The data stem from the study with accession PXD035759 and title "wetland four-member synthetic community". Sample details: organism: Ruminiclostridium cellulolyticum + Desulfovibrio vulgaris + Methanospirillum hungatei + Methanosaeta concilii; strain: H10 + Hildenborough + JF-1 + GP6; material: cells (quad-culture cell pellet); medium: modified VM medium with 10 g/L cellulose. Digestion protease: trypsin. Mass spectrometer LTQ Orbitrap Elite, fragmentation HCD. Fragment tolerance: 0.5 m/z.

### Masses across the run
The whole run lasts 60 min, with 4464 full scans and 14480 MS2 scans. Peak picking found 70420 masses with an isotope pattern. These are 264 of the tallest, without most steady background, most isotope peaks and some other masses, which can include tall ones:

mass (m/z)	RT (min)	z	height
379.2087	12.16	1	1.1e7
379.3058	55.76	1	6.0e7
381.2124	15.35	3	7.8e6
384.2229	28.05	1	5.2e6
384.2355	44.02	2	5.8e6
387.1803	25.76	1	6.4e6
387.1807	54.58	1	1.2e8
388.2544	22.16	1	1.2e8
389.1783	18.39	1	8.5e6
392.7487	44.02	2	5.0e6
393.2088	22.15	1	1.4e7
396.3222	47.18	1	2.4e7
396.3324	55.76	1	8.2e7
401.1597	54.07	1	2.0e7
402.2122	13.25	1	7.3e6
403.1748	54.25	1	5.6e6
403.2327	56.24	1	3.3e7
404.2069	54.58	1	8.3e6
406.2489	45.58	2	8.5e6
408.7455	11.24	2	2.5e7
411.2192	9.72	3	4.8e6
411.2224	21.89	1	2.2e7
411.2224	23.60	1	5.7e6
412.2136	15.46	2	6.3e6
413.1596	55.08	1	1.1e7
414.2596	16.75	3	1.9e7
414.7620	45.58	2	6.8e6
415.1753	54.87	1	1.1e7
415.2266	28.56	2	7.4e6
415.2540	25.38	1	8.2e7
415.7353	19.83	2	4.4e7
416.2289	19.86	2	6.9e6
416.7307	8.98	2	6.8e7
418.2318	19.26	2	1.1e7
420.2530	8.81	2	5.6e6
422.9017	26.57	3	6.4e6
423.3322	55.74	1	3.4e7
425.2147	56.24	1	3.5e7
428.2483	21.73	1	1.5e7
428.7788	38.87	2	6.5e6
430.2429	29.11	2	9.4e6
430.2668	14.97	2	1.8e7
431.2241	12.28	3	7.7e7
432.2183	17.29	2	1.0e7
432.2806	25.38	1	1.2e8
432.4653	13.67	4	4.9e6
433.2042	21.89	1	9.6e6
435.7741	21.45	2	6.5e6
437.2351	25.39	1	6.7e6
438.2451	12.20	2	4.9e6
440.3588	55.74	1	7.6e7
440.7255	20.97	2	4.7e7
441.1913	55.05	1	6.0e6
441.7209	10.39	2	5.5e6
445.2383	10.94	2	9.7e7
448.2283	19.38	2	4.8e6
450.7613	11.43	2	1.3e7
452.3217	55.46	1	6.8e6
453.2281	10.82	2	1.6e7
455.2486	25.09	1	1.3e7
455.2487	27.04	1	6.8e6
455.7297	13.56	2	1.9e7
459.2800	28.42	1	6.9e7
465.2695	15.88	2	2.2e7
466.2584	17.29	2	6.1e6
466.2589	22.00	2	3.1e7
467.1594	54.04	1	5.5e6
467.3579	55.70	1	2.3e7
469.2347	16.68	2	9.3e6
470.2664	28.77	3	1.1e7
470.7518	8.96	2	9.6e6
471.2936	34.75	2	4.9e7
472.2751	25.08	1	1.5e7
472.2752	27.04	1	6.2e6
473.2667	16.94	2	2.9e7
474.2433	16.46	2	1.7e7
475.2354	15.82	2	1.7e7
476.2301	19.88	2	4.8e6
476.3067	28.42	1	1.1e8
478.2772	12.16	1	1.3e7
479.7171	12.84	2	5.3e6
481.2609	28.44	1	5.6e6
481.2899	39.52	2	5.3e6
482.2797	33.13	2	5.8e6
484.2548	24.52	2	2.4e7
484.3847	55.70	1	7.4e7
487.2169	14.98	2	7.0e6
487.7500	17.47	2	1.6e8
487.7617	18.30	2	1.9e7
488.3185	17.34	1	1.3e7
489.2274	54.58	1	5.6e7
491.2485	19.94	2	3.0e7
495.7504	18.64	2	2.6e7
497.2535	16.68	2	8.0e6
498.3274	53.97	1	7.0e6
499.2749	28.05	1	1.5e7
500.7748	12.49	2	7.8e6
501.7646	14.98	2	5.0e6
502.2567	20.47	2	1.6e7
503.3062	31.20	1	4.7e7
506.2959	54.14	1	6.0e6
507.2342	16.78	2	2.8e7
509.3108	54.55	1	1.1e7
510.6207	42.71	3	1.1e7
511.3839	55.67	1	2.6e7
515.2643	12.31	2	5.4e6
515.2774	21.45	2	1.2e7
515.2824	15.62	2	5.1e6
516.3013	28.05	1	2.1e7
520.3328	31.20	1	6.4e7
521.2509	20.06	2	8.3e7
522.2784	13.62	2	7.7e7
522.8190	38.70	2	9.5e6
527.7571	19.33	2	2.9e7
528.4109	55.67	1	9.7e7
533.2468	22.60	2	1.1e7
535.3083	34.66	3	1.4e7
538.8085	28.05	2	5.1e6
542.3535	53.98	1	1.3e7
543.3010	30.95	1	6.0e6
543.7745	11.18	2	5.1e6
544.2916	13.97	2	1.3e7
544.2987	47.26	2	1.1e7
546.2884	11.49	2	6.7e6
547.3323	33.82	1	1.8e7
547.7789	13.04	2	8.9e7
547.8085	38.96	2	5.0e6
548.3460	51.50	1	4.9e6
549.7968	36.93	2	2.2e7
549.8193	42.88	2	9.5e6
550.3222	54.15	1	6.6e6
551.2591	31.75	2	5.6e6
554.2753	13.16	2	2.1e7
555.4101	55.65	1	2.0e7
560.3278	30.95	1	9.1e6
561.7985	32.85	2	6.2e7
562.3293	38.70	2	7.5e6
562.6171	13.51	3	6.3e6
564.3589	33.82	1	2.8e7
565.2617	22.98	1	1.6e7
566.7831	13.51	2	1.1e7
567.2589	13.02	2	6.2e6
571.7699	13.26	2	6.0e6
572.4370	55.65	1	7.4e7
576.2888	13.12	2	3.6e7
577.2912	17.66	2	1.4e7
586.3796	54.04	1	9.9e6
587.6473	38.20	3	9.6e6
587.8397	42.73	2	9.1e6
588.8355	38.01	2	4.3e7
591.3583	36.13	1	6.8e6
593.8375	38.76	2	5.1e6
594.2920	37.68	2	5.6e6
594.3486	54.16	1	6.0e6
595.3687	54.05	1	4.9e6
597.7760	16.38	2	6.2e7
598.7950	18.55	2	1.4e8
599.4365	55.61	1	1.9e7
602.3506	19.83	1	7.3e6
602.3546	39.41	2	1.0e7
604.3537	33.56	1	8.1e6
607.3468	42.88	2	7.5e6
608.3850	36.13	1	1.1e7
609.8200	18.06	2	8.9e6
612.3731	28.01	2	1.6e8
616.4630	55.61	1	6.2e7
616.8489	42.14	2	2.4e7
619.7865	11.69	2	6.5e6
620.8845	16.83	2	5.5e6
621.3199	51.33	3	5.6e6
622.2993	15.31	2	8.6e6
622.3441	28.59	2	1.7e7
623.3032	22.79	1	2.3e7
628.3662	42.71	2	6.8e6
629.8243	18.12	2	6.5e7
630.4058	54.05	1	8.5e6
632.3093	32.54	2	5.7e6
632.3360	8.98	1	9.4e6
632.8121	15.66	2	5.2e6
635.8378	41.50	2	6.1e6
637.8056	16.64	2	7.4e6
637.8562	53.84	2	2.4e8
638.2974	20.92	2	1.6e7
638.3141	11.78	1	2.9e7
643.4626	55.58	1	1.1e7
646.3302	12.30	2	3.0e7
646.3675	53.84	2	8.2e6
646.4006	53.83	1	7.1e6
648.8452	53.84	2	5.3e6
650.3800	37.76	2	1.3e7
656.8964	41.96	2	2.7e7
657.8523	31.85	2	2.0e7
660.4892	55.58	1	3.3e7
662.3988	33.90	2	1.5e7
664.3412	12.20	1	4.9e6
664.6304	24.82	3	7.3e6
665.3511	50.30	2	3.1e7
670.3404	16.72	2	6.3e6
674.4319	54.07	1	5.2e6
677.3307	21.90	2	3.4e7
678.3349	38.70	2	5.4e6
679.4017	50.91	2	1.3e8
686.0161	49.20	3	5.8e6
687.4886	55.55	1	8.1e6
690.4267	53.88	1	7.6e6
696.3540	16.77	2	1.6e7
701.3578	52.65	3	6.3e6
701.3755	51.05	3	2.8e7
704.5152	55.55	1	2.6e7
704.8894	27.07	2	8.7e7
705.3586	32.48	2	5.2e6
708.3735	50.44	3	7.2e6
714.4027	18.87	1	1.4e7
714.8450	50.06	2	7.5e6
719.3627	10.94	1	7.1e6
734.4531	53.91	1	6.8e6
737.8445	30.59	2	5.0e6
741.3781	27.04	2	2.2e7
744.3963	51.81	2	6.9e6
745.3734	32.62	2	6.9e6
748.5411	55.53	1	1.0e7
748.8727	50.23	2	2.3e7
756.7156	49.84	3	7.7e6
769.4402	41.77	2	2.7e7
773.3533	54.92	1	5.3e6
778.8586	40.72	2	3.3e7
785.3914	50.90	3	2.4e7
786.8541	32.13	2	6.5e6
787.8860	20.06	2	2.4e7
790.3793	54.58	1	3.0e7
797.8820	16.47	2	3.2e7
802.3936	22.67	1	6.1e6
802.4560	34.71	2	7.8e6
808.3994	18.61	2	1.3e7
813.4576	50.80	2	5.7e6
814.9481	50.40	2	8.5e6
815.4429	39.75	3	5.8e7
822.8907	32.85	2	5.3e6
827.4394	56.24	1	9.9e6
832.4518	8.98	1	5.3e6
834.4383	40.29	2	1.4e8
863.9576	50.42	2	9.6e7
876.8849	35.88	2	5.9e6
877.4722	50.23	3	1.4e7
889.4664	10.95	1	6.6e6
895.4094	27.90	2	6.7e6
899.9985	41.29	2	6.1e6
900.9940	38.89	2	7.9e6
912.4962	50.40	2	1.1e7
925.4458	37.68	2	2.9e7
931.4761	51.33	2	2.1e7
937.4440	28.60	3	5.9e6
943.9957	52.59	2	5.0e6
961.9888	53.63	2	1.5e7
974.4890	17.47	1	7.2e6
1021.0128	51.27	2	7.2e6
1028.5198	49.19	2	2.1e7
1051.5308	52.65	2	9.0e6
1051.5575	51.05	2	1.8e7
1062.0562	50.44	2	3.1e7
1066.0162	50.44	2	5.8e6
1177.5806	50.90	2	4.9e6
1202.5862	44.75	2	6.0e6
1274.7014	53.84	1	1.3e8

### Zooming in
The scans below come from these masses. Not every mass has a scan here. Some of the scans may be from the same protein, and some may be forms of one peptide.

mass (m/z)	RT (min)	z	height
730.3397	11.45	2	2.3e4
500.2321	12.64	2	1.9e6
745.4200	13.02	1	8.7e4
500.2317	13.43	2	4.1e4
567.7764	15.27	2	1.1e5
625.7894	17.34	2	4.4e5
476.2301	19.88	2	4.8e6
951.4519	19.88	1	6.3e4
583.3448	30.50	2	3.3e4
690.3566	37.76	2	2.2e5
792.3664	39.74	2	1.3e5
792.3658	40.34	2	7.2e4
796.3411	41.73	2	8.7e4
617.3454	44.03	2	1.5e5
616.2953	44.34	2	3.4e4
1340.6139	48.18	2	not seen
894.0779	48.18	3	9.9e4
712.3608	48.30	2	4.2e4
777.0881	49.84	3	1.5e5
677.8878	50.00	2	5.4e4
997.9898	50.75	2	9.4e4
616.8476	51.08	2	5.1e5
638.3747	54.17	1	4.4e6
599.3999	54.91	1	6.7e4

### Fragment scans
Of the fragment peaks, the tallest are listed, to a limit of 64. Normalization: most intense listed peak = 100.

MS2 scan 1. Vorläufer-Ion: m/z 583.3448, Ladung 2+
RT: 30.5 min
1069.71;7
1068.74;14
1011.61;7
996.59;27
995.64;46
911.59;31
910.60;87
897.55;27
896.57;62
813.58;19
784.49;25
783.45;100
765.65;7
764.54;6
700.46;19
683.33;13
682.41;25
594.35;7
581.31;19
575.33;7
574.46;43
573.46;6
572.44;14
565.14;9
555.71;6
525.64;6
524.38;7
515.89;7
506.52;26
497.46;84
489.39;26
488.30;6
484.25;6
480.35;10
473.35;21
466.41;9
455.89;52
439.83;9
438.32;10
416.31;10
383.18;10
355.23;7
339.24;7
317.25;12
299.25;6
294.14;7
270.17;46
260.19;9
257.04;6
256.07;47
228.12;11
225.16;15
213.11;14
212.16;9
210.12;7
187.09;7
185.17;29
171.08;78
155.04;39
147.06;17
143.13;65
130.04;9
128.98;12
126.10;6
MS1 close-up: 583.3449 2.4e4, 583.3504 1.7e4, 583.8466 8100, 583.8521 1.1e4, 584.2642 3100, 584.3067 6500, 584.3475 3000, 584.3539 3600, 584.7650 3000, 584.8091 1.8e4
Annotated peaks: 143.13 a2, 147.06 y1, 171.08 b2, 260.19 y2, 270.17 b3, 355.23 a4, 383.18 b4, 439.83 y8-H2O++, 484.25 b5, 489.39 y9-H2O++, 524.38 y4, 574.46 p-H2O++, 581.31 y5, 682.41 y6, 683.33 y6 13C, 783.45 y7, 784.49 y7 13C, 896.57 y8, 897.55 y8 13C, 995.64 y9, 996.59 y9 13C
ID: AVVLTTGTYLK (confidence 0.99)
Source protein: tRNA uridine 5-carboxymethylaminomethyl modification enzyme MnmG (mnmG, B8I2A9)

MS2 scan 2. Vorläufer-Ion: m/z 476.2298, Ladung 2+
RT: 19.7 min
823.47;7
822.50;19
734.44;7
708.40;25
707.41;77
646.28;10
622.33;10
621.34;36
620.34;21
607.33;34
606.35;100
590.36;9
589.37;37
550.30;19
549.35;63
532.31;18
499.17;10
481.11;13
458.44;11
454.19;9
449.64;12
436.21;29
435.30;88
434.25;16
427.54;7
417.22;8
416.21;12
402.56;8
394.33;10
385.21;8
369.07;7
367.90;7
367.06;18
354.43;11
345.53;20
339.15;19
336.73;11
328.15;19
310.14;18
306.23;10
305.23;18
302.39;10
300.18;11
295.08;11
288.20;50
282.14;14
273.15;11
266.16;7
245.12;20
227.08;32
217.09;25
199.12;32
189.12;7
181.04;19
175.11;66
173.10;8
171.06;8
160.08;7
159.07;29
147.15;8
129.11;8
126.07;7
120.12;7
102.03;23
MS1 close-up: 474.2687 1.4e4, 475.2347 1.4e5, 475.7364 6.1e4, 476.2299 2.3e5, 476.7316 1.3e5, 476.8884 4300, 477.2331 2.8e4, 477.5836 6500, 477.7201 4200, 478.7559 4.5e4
Annotated peaks: 102.03 a1, 120.12 immonium F, 175.11 y1, 217.09 a2, 227.08 b2-H2O, 245.12 b2, 288.20 y2, 328.15 b3-H2O, 354.43 y6++, 385.21 b4-H2O, 435.30 y3, 436.21 y3 13C, 499.17 b5-H2O, 532.31 y4-NH3, 549.35 y4, 550.30 y4 13C, 589.37 y5-NH3, 590.36 y5-NH3 13C, 606.35 y5, 607.33 y5 13C, 646.28 b6-H2O, 707.41 y6, 708.40 y6 13C, 822.50 y7, 823.47 y7 13C
ID: EDTGNFLR (confidence 0.99)
Source protein: PHP domain protein (Ccel_0818, B8I8G3)

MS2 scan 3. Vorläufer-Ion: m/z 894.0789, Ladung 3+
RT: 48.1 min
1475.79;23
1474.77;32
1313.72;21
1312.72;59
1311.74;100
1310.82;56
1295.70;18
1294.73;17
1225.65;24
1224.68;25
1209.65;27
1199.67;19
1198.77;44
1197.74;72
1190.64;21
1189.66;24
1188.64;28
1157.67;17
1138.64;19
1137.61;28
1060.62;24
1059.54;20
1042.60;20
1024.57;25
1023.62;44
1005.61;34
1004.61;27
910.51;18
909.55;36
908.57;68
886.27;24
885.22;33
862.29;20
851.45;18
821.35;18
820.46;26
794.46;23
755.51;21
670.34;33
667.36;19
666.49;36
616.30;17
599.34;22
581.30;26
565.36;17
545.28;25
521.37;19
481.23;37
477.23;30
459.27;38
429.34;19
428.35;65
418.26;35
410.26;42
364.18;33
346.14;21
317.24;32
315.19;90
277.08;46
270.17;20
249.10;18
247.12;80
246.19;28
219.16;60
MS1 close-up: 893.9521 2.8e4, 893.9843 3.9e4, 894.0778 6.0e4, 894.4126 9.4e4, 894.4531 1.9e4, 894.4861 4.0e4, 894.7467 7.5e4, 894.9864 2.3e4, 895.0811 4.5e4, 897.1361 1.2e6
Annotated peaks: 219.16 a2, 246.19 y2, 247.12 b2, 317.24 y3, 410.26 b3, 418.26 y4, 481.23 b4, 565.36 y5, 666.49 y6, 667.36 y6 13C, 794.46 y7, 820.46 b14-H2O++, 851.45 y8, 862.29 y16++, 908.57 y9, 909.55 y9 13C, 1005.61 y10-H2O, 1023.62 y10, 1024.57 y10 13C, 1042.60 b9-NH3, 1059.54 b9, 1137.61 y11, 1138.64 y11 13C, 1188.64 b10-H2O, 1189.66 b10-H2O 13C, 1224.68 y12, 1225.65 y12 13C, 1311.74 y13, 1312.72 y13 13C, 1474.77 y14, 1475.79 y14 13C
ID: VFYAYAENTFYSSNDGGQTFTAVK (confidence 0.99)
Source protein: cellulase (Ccel_1207, B8I0I9)

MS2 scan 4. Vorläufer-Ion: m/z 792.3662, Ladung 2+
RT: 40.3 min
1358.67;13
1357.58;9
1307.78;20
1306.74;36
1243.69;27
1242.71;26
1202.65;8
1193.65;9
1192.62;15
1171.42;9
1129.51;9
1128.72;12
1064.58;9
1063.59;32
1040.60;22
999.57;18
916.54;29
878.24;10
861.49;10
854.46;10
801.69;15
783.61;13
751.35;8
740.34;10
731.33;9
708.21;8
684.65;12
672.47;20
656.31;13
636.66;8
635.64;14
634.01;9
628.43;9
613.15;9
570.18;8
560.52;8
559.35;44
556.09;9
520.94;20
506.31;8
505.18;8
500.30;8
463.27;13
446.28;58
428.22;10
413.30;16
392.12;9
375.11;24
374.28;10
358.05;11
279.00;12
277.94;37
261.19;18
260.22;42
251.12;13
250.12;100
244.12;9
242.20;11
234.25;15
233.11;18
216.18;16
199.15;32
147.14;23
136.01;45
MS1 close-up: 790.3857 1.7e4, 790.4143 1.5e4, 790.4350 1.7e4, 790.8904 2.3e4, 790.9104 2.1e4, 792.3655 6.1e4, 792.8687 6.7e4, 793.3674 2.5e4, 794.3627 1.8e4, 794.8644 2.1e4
Annotated peaks: 136.01 immonium Y, 147.14 y1, 242.20 y2-H2O, 250.12 a2, 260.22 y2, 277.94 b2, 375.11 b3-NH3, 392.12 b3, 446.28 y4, 559.35 y5, 560.52 y5 13C, 672.47 y6, 783.61 p-H2O++, 916.54 y8, 1063.59 y9, 1064.58 y9 13C, 1192.62 y10, 1193.65 y10 13C, 1306.74 y11, 1307.78 y11 13C
ID: NYNEM[+15.9949]DELLGELK (confidence 0.99)
Source protein: PHP domain protein (Ccel_0818, B8I8G3)

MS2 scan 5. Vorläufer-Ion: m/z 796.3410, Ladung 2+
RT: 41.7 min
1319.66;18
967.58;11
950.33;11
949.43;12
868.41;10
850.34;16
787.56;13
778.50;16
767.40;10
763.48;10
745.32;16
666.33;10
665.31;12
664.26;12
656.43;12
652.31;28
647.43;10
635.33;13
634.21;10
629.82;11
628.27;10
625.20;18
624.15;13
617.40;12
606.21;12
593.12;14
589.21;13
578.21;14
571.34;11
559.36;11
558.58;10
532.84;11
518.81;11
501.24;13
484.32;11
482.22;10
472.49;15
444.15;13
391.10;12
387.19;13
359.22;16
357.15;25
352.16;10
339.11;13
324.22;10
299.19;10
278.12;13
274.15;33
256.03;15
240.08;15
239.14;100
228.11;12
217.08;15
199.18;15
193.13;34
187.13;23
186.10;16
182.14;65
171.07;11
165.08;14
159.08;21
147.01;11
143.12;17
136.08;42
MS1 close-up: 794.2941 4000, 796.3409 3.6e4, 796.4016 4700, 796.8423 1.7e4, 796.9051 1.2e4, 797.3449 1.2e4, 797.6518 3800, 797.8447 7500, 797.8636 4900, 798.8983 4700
Annotated peaks: 136.08 immonium Y, 159.08 a2, 182.14 y1, 187.13 b2, 239.14 y2, 274.15 b3, 352.16 y3, 357.15 b4-H2O, 625.20 y6, 634.21 b6-H2O, 635.33 b6-NH3, 652.31 b6, 767.40 b7, 787.56 p-H2O++, 850.34 b8-H2O, 868.41 b8, 949.43 b9-H2O, 967.58 b9
ID: DASTNYDTVSEGLGY (confidence 0.99)
Source protein: Endoglucanase C (celCCC, P37699)

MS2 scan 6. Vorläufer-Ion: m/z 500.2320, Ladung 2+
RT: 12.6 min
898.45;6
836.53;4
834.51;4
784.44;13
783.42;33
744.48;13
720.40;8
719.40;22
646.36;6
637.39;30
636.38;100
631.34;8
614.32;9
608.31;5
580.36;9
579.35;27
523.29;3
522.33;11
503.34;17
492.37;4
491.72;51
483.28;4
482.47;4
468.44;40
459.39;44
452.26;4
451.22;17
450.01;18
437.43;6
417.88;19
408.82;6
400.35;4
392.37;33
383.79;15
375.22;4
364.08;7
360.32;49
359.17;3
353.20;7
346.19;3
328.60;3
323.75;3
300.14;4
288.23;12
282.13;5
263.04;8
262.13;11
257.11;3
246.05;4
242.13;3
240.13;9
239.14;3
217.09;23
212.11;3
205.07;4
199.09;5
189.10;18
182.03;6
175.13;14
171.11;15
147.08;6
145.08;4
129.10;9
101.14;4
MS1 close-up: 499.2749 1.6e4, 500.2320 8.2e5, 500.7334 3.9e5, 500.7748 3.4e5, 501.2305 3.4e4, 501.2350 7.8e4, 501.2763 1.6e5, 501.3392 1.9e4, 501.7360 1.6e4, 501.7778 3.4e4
Annotated peaks: 175.13 y1, 189.10 a2, 199.09 b2-H2O, 217.09 b2, 262.13 y4++, 288.23 y2, 346.19 b3-H2O, 364.08 b3, 392.37 y7++, 450.01 y8++, 491.72 p-H2O++, 522.33 y4, 523.29 y4 13C, 579.35 y5, 580.36 y5 13C, 636.38 y6, 637.39 y6 13C, 783.42 y7, 784.44 y7 13C, 898.45 y8
ID: TDM[+15.9949]GGAYIR (confidence 0.99)
Source protein: cellulase (Ccel_1207, B8I0I9)

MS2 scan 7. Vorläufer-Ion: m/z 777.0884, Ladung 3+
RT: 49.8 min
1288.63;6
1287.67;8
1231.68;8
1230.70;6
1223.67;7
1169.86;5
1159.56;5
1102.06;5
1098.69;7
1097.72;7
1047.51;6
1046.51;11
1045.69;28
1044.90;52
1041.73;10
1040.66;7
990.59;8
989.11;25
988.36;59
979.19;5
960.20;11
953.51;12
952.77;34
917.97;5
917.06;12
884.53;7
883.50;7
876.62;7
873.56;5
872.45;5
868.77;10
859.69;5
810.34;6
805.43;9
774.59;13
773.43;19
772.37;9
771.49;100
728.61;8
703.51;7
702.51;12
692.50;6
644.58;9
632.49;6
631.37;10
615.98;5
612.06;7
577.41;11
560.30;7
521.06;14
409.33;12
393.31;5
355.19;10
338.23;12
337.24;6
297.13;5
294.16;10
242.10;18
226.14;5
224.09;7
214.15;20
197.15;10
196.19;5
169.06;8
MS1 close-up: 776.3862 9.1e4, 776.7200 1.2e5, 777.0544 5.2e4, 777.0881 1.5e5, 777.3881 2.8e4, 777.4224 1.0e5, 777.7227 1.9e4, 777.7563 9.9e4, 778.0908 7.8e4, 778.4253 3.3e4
Annotated peaks: 197.15 y3++, 214.15 a2, 224.09 b2-H2O, 242.10 b2, 294.16 y2, 337.24 b3-H2O, 338.23 b3-NH3, 355.19 b3, 393.31 y3, 409.33 b4-NH3, 560.30 y5-NH3, 577.41 y5 or b11++, 692.50 y6, 771.49 p-H2O+++, 805.43 y7, 859.69 y16++, 876.62 y8, 917.06 y17++, 952.77 y18++, 953.51 a9, 960.20 b19-H2O++, 988.36 y19++, 990.59 y9, 1044.90 y20++, 1159.56 y11-NH3
ID: QLIAADVNRDGSVNAIDLAVFK (confidence 0.99)
Source protein: cellulase (Ccel_1207, B8I0I9)

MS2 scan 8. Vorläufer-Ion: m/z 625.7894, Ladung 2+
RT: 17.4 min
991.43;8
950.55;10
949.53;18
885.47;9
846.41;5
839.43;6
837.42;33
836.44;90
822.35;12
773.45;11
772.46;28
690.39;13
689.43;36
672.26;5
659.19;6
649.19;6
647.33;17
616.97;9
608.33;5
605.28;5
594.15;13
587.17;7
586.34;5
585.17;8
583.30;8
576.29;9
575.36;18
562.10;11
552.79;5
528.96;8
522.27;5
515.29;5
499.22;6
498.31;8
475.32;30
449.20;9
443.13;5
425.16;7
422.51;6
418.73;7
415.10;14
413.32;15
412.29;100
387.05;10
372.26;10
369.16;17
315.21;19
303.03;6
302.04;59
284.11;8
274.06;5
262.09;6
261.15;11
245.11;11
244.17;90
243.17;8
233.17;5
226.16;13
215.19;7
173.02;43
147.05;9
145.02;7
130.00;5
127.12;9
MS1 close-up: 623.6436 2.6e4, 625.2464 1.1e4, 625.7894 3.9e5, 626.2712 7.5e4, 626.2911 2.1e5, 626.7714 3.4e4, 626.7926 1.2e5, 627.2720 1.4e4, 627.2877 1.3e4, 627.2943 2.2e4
Annotated peaks: 130.00 y1-NH3, 145.02 a2, 147.05 y1, 173.02 b2, 226.16 y2-H2O, 244.17 y2, 274.06 a3, 284.11 b3-H2O, 302.04 b3, 315.21 y3, 412.29 y4, 413.32 y4 13C, 415.10 b4, 418.73 y7++, 475.32 y8++, 562.10 b5, 575.36 y5, 576.29 y5 13C, 616.97 p-H2O++, 659.19 b6-NH3, 672.26 y6-NH3, 689.43 y6, 690.39 y6 13C, 822.35 b7-NH3, 836.44 y7, 837.42 y7 13C, 839.43 b7, 949.53 y8, 950.55 y8 13C
ID: GDEIM[+15.9949]NYPAPK (confidence 0.99)
Source protein: cellulase (Ccel_1207, B8I0I9)

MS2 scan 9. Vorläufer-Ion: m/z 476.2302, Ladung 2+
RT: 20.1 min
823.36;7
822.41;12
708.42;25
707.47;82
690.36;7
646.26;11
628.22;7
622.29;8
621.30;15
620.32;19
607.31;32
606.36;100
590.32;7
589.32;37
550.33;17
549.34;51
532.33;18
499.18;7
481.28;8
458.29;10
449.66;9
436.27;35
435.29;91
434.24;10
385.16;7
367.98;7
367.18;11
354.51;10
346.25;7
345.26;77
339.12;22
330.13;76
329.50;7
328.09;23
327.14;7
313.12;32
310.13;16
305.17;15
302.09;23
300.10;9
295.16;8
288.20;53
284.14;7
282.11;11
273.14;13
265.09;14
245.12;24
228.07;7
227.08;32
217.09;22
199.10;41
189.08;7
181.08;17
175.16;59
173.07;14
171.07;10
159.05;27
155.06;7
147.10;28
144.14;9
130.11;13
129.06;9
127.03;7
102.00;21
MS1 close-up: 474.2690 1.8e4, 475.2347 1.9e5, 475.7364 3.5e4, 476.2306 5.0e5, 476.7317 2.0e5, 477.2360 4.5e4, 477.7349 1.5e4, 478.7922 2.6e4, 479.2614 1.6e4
Same precursor as scan 2 and at about the same time. Shared peaks include scan 2's y1, y2, y3, y4, y5, y6, y6++ and y7.
Annotated peaks: 102.00 a1, 175.16 y1, 217.09 a2, 227.08 b2-H2O, 245.12 b2, 288.20 y2, 328.09 b3-H2O, 354.51 y6++, 385.16 b4-H2O, 435.29 y3, 436.27 y3 13C, 499.18 b5-H2O, 532.33 y4-NH3, 549.34 y4, 550.33 y4 13C, 606.36 y5, 607.31 y5 13C, 646.26 b6-H2O, 690.36 y6-NH3, 707.47 y6, 708.42 y6 13C, 822.41 y7, 823.36 y7 13C
ID: EDTGNFLR (confidence 0.99)
Source protein: PHP domain protein (Ccel_0818, B8I8G3)

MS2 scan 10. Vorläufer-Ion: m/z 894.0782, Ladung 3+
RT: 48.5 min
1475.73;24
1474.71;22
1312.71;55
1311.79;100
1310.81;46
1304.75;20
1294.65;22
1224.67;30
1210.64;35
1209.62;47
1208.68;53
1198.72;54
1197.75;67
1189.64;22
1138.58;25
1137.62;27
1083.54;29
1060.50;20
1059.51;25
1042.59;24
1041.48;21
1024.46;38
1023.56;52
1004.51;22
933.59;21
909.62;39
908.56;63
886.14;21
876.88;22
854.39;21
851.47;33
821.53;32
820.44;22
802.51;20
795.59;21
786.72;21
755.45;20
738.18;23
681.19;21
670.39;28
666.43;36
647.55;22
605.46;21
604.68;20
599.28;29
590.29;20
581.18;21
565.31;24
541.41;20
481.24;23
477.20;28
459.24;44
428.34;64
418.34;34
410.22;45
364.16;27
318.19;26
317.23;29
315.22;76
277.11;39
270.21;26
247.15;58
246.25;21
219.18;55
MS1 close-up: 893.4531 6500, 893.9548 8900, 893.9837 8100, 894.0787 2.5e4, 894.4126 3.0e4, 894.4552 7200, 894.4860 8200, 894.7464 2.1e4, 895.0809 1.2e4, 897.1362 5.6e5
Same precursor as scan 3 and at about the same time. Shared peaks include that scan's y6, y8, y9, y10, y11, y12, y13 and y14.
Annotated peaks: 219.18 a2, 246.25 y2, 247.15 b2, 317.23 y3, 410.22 b3, 418.34 y4, 481.24 b4, 565.31 y5, 647.55 y13-H2O++, 666.43 y6, 738.18 y14++, 802.51 y15-H2O++, 820.44 b14-H2O++, 851.47 y8, 908.56 y9, 909.62 y9 13C, 1023.56 y10, 1024.46 y10 13C, 1041.48 b9-H2O, 1042.59 b9-NH3, 1059.51 b9, 1060.50 b9 13C, 1137.62 y11, 1189.64 b10-NH3, 1224.67 y12, 1294.65 y13-NH3, 1311.79 y13, 1312.71 y13 13C, 1474.71 y14, 1475.73 y14 13C
ID: VFYAYAENTFYSSNDGGQTFTAVK (confidence 0.99)
Source protein: cellulase (Ccel_1207, B8I0I9)

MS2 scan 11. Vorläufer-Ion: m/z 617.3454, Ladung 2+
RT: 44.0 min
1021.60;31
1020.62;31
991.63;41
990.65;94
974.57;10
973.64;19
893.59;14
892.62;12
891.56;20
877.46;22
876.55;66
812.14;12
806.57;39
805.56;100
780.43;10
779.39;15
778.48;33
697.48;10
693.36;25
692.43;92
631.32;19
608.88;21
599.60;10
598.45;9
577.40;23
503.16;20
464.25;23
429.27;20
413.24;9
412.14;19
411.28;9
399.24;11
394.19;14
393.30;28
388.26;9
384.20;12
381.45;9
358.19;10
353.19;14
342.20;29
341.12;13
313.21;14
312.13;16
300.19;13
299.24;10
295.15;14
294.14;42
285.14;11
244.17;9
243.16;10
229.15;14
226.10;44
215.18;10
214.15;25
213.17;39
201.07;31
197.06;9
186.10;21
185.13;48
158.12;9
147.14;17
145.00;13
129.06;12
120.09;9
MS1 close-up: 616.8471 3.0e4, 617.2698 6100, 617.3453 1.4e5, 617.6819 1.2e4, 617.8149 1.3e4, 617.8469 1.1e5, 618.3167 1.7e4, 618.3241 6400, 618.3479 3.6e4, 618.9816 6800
Compared with scan 7, this peptide measures about 1095.57 Da lighter. Recurring here: scan 7's y2, y3, y6, y7, y8 and y9.
Annotated peaks: 120.09 immonium F, 129.06 y1-H2O, 145.00 b2, 147.14 y1, 226.10 b3-H2O, 244.17 b3, 294.14 y2, 341.12 b4-NH3, 358.19 b4, 393.30 y3, 411.28 b5-H2O, 412.14 b5-NH3, 429.27 b5, 464.25 y4, 577.40 y5, 692.43 y6, 693.36 y6 13C, 805.56 y7, 806.57 y7 13C, 876.55 y8, 877.46 y8 13C, 990.65 y9, 991.63 y9 13C
ID: GSVNAIDLAVFK (confidence 0.99)
Source protein: cellulase (Ccel_1207, B8I0I9)

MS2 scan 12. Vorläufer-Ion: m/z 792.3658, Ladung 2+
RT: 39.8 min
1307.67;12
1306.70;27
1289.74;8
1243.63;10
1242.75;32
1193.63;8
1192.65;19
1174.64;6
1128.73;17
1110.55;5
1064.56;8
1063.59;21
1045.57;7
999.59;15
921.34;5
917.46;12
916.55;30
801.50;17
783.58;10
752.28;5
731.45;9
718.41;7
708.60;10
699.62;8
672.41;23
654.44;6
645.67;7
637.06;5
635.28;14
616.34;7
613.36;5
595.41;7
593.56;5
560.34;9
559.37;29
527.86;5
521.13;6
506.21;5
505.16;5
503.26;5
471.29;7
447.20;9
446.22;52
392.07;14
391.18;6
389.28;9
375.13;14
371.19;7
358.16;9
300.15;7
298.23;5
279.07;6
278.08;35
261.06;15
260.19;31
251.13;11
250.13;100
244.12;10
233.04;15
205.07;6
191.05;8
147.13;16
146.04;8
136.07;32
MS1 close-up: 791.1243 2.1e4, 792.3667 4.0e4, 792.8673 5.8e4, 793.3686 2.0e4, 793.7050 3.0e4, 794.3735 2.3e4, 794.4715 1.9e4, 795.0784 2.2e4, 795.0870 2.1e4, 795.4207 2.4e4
The same precursor as scan 4. The peaks in common include that scan's y2, y4, y5, y6, y8, y9, y10 and y11.
Annotated peaks: 136.07 immonium Y, 147.13 y1, 250.13 a2, 260.19 y2, 278.08 b2, 371.19 y3-H2O, 375.13 b3-NH3, 389.28 y3, 392.07 b3, 446.22 y4, 447.20 y4 13C, 503.26 b4-H2O, 521.13 b4, 559.37 y5, 560.34 y5 13C, 654.44 y6-H2O, 672.41 y6, 783.58 p-H2O++, 801.50 y7, 916.55 y8, 917.46 y8 13C, 1045.57 y9-H2O, 1063.59 y9, 1064.56 y9 13C, 1110.55 a9, 1174.64 y10-H2O, 1192.65 y10, 1193.63 y10 13C, 1306.70 y11, 1307.67 y11 13C
ID: NYNEM[+15.9949]DELLGELK (confidence 0.99)
Source protein: PHP domain protein (Ccel_0818, B8I8G3)

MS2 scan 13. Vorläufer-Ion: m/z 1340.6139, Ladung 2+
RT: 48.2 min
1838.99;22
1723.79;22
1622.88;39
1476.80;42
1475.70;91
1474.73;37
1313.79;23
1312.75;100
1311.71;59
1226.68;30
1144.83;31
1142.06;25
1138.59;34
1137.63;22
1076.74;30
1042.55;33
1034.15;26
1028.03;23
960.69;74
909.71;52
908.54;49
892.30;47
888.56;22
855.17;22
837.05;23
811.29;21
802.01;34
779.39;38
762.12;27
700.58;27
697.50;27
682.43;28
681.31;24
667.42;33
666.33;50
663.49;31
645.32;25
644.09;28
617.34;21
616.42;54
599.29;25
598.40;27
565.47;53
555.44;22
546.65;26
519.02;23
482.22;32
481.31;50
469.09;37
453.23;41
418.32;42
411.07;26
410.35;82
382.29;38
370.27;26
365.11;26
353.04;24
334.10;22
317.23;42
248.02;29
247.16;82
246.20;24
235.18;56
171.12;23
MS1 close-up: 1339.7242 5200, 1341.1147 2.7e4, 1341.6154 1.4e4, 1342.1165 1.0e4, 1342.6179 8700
The same neutral mass as scan 10, in a different charge state and at about the same time. The peaks in common include scan 10's y3, y4, y5, y6, y9, y11, y13 and y14.
Annotated peaks: 246.20 y2, 247.16 b2, 317.23 y3, 382.29 a3, 410.35 b3, 418.32 y4, 481.31 b4, 565.47 y5, 666.33 y6, 697.50 b6-H2O, 811.29 y15++, 908.54 y9, 1042.55 b9-NH3, 1137.63 y11, 1311.71 y13, 1474.73 y14
ID: VFYAYAENTFYSSNDGGQTFTAVK (confidence 0.99)
Source protein: cellulase (Ccel_1207, B8I0I9)

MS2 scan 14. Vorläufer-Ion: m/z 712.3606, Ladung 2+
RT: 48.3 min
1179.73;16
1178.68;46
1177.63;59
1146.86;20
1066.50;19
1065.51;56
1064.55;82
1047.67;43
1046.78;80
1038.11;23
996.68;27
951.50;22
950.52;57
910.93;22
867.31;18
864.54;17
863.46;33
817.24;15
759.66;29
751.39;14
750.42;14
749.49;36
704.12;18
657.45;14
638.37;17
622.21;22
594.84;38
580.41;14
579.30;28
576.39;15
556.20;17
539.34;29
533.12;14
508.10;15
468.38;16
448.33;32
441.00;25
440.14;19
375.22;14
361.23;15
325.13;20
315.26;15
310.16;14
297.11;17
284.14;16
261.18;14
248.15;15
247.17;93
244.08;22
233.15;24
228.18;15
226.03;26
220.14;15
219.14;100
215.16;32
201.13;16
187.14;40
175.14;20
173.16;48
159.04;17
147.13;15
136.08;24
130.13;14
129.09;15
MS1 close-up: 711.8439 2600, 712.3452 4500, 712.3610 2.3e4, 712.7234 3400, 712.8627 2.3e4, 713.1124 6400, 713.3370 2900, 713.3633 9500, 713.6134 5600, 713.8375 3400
Annotated peaks: 159.04 immonium W, 175.14 y1, 219.14 a2, 247.17 b2, 361.23 y2, 375.22 y6++, 448.33 y3, 579.30 y4, 580.41 y4 13C, 657.45 b6-H2O, 749.49 y6, 750.42 y6 13C, 863.46 y7, 864.54 y7 13C, 950.52 y8, 951.50 y8 13C, 1064.55 y9, 1065.51 y9 13C, 1177.63 y10, 1178.68 y10 13C
ID: VFLNSNGLMSWR (confidence 0.99)
Source protein: Endoglucanase C (celCCC, P37699)

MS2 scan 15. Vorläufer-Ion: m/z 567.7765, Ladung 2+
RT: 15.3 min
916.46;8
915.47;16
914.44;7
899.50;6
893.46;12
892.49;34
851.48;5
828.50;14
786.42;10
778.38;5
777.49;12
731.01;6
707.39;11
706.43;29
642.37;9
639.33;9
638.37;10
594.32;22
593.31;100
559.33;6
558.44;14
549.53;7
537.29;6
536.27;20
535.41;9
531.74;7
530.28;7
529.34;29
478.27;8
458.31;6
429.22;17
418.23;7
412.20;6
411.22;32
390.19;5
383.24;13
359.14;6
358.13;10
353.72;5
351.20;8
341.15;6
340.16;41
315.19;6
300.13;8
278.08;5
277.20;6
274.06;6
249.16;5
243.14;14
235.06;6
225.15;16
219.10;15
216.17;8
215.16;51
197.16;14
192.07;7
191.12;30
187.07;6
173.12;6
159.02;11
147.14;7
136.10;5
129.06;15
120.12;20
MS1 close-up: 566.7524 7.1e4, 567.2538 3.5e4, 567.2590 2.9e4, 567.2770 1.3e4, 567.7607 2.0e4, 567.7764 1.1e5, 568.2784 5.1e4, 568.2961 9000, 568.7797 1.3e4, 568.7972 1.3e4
Annotated peaks: 129.06 y1-H2O, 147.14 y1, 187.07 y2-NH3, 215.16 a2, 225.15 b2-H2O, 243.14 b2, 340.16 b3-H2O, 351.20 y3, 353.72 y7++, 358.13 b3, 411.22 b4-H2O, 429.22 b4, 536.27 y5, 537.29 y5 13C, 593.31 y6, 594.32 y6 13C, 638.37 b7-H2O, 706.43 y7, 707.39 y7 13C, 777.49 y8, 778.38 y8 13C, 892.49 y9, 893.46 y9 13C, 914.44 b9-NH3
ID: EIDALGGQM[+15.9949]GK (confidence 0.99)
Source protein: tRNA uridine 5-carboxymethylaminomethyl modification enzyme MnmG (mnmG, B8I2A9)

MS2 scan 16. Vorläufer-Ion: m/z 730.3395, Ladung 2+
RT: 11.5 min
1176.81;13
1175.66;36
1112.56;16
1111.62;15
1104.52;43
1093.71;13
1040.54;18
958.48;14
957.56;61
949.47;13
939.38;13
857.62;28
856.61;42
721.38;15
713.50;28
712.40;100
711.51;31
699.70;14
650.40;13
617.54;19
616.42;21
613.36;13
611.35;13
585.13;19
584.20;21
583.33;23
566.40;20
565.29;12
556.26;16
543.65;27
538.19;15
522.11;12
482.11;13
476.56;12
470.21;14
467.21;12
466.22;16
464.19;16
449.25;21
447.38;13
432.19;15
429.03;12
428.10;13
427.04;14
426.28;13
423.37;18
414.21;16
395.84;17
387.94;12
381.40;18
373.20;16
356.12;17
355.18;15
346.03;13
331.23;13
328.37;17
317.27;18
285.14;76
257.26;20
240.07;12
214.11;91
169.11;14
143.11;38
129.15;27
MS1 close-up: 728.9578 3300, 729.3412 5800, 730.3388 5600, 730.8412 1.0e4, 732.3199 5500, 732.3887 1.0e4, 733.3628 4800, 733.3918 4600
Annotated peaks: 129.15 y1-H2O, 143.11 b2, 214.11 b3, 257.26 a4, 285.14 b4, 356.12 b5, 565.29 y5-H2O, 583.33 y5, 721.38 p-H2O++, 856.61 y8, 857.62 y8 13C, 957.56 y9, 958.48 y9 13C, 1104.52 y10, 1175.66 y11, 1176.81 y11 13C
ID: AAAAAM[+15.9949]TGTDTTYAK (confidence 0.99)
Source protein: Endoglucanase C (celCCC, P37699)

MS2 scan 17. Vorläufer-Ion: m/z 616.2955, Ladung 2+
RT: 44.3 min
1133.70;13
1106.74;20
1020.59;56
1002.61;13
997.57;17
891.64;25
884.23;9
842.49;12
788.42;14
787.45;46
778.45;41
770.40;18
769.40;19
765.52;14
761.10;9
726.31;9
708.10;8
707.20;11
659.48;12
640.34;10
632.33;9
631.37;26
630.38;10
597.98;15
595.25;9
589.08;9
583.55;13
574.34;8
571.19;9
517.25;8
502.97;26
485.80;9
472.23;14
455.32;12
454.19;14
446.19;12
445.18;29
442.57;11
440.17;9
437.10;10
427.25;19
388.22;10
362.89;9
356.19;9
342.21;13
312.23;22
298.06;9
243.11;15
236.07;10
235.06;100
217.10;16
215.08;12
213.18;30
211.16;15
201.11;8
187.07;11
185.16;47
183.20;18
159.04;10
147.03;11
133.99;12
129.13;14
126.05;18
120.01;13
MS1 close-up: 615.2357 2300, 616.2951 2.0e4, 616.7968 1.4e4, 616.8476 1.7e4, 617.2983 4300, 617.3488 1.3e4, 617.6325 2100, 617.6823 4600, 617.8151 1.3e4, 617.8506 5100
Annotated peaks: 133.99 y1, 159.04 immonium W, 213.18 b2-NH3, 217.10 y2-H2O, 235.06 y2, 427.25 y4-H2O, 445.18 y4, 454.19 b4-H2O, 472.23 b4, 574.34 y5, 640.34 b5-H2O, 769.40 b6-H2O, 787.45 b6, 788.42 b6 13C, 997.57 b8, 1002.61 y8
ID: QTLEWEPITD (confidence 0.99)
Source protein: cellulase (Ccel_1207, B8I0I9)

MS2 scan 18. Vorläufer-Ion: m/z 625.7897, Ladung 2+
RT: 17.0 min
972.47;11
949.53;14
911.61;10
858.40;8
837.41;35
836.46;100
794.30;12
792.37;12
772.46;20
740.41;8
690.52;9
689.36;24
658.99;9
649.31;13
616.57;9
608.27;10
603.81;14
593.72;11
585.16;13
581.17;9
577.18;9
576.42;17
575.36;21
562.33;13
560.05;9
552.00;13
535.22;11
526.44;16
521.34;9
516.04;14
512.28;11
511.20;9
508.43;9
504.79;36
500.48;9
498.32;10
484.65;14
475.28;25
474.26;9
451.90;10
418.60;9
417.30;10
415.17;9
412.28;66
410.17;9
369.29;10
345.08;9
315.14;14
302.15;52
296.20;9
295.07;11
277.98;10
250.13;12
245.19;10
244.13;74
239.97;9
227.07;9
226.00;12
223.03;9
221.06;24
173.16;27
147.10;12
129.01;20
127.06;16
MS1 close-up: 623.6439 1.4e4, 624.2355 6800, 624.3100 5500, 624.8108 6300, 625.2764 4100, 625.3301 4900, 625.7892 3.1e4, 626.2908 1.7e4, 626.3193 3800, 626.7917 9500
Same precursor as scan 8 and at about the same time. The peaks in common include scan 8's y2, y3, y4, y5, y6, y7, y8 and y8++.
Annotated peaks: 147.10 y1, 173.16 b2, 244.13 y2, 302.15 b3, 315.14 y3, 412.28 y4, 415.17 b4, 475.28 y8++, 562.33 b5, 575.36 y5, 689.36 y6, 690.52 y6 13C, 836.46 y7, 837.41 y7 13C, 949.53 y8
ID: GDEIM[+15.9949]NYPAPK (confidence 0.99)
Source protein: cellulase (Ccel_1207, B8I0I9)

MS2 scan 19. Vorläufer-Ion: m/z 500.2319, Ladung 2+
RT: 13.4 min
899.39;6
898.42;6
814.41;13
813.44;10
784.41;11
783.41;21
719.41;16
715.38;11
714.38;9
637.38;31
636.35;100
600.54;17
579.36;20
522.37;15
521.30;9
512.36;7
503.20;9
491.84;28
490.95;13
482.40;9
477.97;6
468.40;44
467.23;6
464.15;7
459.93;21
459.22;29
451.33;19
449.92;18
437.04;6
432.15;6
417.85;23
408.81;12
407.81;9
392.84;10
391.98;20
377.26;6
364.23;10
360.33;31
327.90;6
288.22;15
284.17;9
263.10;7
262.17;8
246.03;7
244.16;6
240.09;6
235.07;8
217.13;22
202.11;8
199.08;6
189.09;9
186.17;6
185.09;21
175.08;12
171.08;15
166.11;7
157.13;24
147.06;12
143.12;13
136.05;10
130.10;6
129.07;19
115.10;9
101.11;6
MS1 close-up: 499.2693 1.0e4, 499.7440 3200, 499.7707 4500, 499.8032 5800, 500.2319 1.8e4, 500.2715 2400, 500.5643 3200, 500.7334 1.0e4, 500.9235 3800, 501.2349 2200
Same precursor as scan 6. The peaks in common include that scan's y1, y2, y4, y5, y6, y7, y8 and y8++.
Annotated peaks: 136.05 immonium Y, 157.13 y1-H2O, 175.08 y1, 189.09 a2, 199.08 b2-H2O, 217.13 b2, 288.22 y2, 364.23 b3, 449.92 y8++, 451.33 y3, 522.37 y4, 579.36 y5, 636.35 y6, 637.38 y6 13C, 783.41 y7, 784.41 y7 13C, 898.42 y8
ID: TDM[+15.9949]GGAYIR (confidence 0.99)
Source protein: cellulase (Ccel_1207, B8I0I9)

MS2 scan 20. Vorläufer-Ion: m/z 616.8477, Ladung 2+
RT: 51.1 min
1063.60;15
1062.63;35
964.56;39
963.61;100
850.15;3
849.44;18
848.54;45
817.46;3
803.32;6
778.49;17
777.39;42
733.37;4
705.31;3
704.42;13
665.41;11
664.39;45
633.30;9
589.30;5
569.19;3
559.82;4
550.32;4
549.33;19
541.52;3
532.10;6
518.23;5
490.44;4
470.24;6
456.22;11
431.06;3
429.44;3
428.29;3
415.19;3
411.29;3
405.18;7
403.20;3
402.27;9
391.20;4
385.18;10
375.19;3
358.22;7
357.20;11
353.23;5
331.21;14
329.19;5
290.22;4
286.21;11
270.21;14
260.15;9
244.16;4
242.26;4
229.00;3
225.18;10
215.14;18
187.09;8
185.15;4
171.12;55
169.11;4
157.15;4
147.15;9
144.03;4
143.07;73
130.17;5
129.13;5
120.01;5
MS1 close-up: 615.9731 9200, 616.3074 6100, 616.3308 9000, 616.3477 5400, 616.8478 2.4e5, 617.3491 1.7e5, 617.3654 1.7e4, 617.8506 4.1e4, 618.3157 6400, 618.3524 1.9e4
Annotated peaks: 120.01 immonium F, 129.13 y1-H2O, 130.17 y1-NH3, 143.07 a2, 147.15 y1, 171.12 b2, 260.15 y2, 270.21 b3, 331.21 y3, 357.20 a4, 385.18 b4, 402.27 y4, 403.20 y4 13C, 428.29 a5, 456.22 b5, 549.33 y5, 550.32 y5 13C, 569.19 b6, 664.39 y6, 665.41 y6 13C, 777.39 y7, 778.49 y7 13C, 848.54 y8, 849.44 y8 13C, 963.61 y9, 964.56 y9 13C, 1062.63 y10, 1063.60 y10 13C
ID: GLVDALDFAALK (confidence 0.99)
Source protein: cellulase (Ccel_1207, B8I0I9)

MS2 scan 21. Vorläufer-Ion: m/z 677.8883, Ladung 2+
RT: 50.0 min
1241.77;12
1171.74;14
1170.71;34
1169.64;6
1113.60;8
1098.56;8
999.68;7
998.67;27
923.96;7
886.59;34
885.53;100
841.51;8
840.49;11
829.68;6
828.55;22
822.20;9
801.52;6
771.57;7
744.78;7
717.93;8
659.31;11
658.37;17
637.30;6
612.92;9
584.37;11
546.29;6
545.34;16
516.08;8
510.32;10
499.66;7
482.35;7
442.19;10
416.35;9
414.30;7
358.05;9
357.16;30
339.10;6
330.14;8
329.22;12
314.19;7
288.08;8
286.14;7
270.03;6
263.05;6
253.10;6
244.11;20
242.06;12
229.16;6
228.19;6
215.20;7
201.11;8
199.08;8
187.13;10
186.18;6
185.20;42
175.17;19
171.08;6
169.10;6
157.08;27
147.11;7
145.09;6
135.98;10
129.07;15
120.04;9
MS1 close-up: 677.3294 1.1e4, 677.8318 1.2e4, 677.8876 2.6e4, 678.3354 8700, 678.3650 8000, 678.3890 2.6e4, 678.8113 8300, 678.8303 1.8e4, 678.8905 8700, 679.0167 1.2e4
Annotated peaks: 157.08 y1-H2O or a2, 175.17 y1, 185.20 b2, 242.06 b3, 329.22 a4, 339.10 b4-H2O, 357.16 b4, 358.05 b4 13C, 416.35 y3, 545.34 y4, 546.29 y4 13C, 584.37 b7, 658.37 y5, 771.57 y6, 828.55 y7, 829.68 y7 13C, 885.53 y8, 886.59 y8 13C, 998.67 y9, 999.68 y9 13C, 1113.60 y10, 1170.71 y11, 1171.74 y11 13C, 1241.77 y12
ID: LAGDLGGLIEQIR (confidence 0.99)
Source protein: Methyl-accepting chemotaxis protein (DVU_2738, Q727W6, Nitratidesulfovibrio vulgaris)

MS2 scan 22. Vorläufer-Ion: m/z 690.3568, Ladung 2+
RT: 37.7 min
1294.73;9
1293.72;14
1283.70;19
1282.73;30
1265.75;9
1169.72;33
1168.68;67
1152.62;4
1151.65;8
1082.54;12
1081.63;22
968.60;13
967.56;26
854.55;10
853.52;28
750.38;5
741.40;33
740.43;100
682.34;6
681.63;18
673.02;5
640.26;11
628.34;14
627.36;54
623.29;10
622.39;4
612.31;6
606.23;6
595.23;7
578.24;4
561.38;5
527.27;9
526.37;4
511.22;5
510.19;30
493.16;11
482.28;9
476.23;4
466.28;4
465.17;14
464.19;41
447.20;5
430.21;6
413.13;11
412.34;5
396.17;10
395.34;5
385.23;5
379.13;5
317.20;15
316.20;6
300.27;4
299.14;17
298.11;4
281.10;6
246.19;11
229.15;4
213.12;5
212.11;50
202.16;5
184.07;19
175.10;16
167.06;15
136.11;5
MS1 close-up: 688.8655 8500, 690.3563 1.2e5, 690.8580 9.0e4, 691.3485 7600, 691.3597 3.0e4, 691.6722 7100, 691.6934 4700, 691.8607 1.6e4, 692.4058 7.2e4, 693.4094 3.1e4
Annotated peaks: 136.11 immonium Y, 175.10 y1, 184.07 a2, 212.11 b2, 229.15 y2-NH3, 246.19 y2, 281.10 b3-H2O, 299.14 b3, 317.20 y3, 385.23 a4, 395.34 b4-H2O, 396.17 b4-NH3, 413.13 b4, 447.20 y4-NH3, 464.19 y4, 465.17 y4 13C, 510.19 b5-NH3, 511.22 b5-NH3 13C, 527.27 b5, 612.31 a6, 622.39 b6-H2O, 623.29 b6-NH3, 627.36 y5, 628.34 y5 13C, 640.26 b6, 681.63 p-H2O++, 740.43 y6, 741.40 y6 13C, 853.52 y7, 854.55 y7 13C, 967.56 y8, 968.60 y8 13C, 1081.63 y9, 1082.54 y9 13C, 1151.65 y10-NH3, 1152.62 y10-NH3 13C, 1168.68 y10, 1169.72 y10 13C, 1265.75 y11-NH3, 1282.73 y11, 1283.70 y11 13C
ID: PNSNNILYFAAR (confidence 0.99)
Source protein: cellulase (Ccel_1207, B8I0I9)

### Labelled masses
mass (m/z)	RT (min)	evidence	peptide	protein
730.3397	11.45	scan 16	AAAAAM[+15.9949]TGTDTTYAK	celCCC
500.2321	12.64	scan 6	TDM[+15.9949]GGAYIR	cellulase (B8I0I9)
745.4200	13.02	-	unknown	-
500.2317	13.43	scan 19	TDM[+15.9949]GGAYIR	cellulase (B8I0I9)
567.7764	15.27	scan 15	EIDALGGQM[+15.9949]GK	mnmG
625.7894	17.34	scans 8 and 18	GDEIM[+15.9949]NYPAPK	cellulase (B8I0I9)
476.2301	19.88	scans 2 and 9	EDTGNFLR	PHP domain protein (B8I8G3)
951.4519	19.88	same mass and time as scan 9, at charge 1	EDTGNFLR	PHP domain protein (B8I8G3)
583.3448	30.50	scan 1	AVVLTTGTYLK	mnmG
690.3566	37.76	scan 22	PNSNNILYFAAR	cellulase (B8I0I9)
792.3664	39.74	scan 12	NYNEM[+15.9949]DELLGELK	PHP domain protein (B8I8G3)
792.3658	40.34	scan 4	NYNEM[+15.9949]DELLGELK	PHP domain protein (B8I8G3)
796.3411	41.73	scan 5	DASTNYDTVSEGLGY	celCCC
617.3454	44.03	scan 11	GSVNAIDLAVFK	cellulase (B8I0I9)
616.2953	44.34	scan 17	QTLEWEPITD	cellulase (B8I0I9)
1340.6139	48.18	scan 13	VFYAYAENTFYSSNDGGQTFTAVK	cellulase (B8I0I9)
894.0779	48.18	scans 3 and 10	VFYAYAENTFYSSNDGGQTFTAVK	cellulase (B8I0I9)
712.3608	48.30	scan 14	VFLNSNGLMSWR	celCCC
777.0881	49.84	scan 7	QLIAADVNRDGSVNAIDLAVFK	cellulase (B8I0I9)
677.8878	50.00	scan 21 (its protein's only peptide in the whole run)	LAGDLGGLIEQIR	Methyl-accepting chemotaxis protein (Q727W6) (rests on one peptide)
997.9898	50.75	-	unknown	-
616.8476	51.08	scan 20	GLVDALDFAALK	cellulase (B8I0I9)
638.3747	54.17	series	probably an ethoxylated polymer, one of a series 44.026 Da apart in neutral mass	-
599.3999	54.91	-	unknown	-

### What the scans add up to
- Scans 1 and 15: 2 peptides of tRNA uridine 5-carboxymethylaminomethyl modification enzyme MnmG (mnmG, B8I2A9). These scans cover residues 63-73 and 153-163 of its 627 residues.
- Scans 2, 4, 9 and 12: 2 peptides of PHP domain protein (Ccel_0818, B8I8G3). These scans cover residues 198-210 and 227-234 of its 285 residues.
- Scans 3, 6, 7, 8, 10, 11, 13, 17, 18, 19, 20 and 22: 8 peptides of cellulase (Ccel_1207, B8I0I9). These scans cover residues 69-77, 80-89, 168-179, 428-438, 651-674, 818-829 and 842-863 of its 873 residues.
- Scans 5, 14 and 16: 3 peptides of Endoglucanase C (celCCC, P37699). These scans cover residues 89-103, 126-137 and 341-355 of its 460 residues.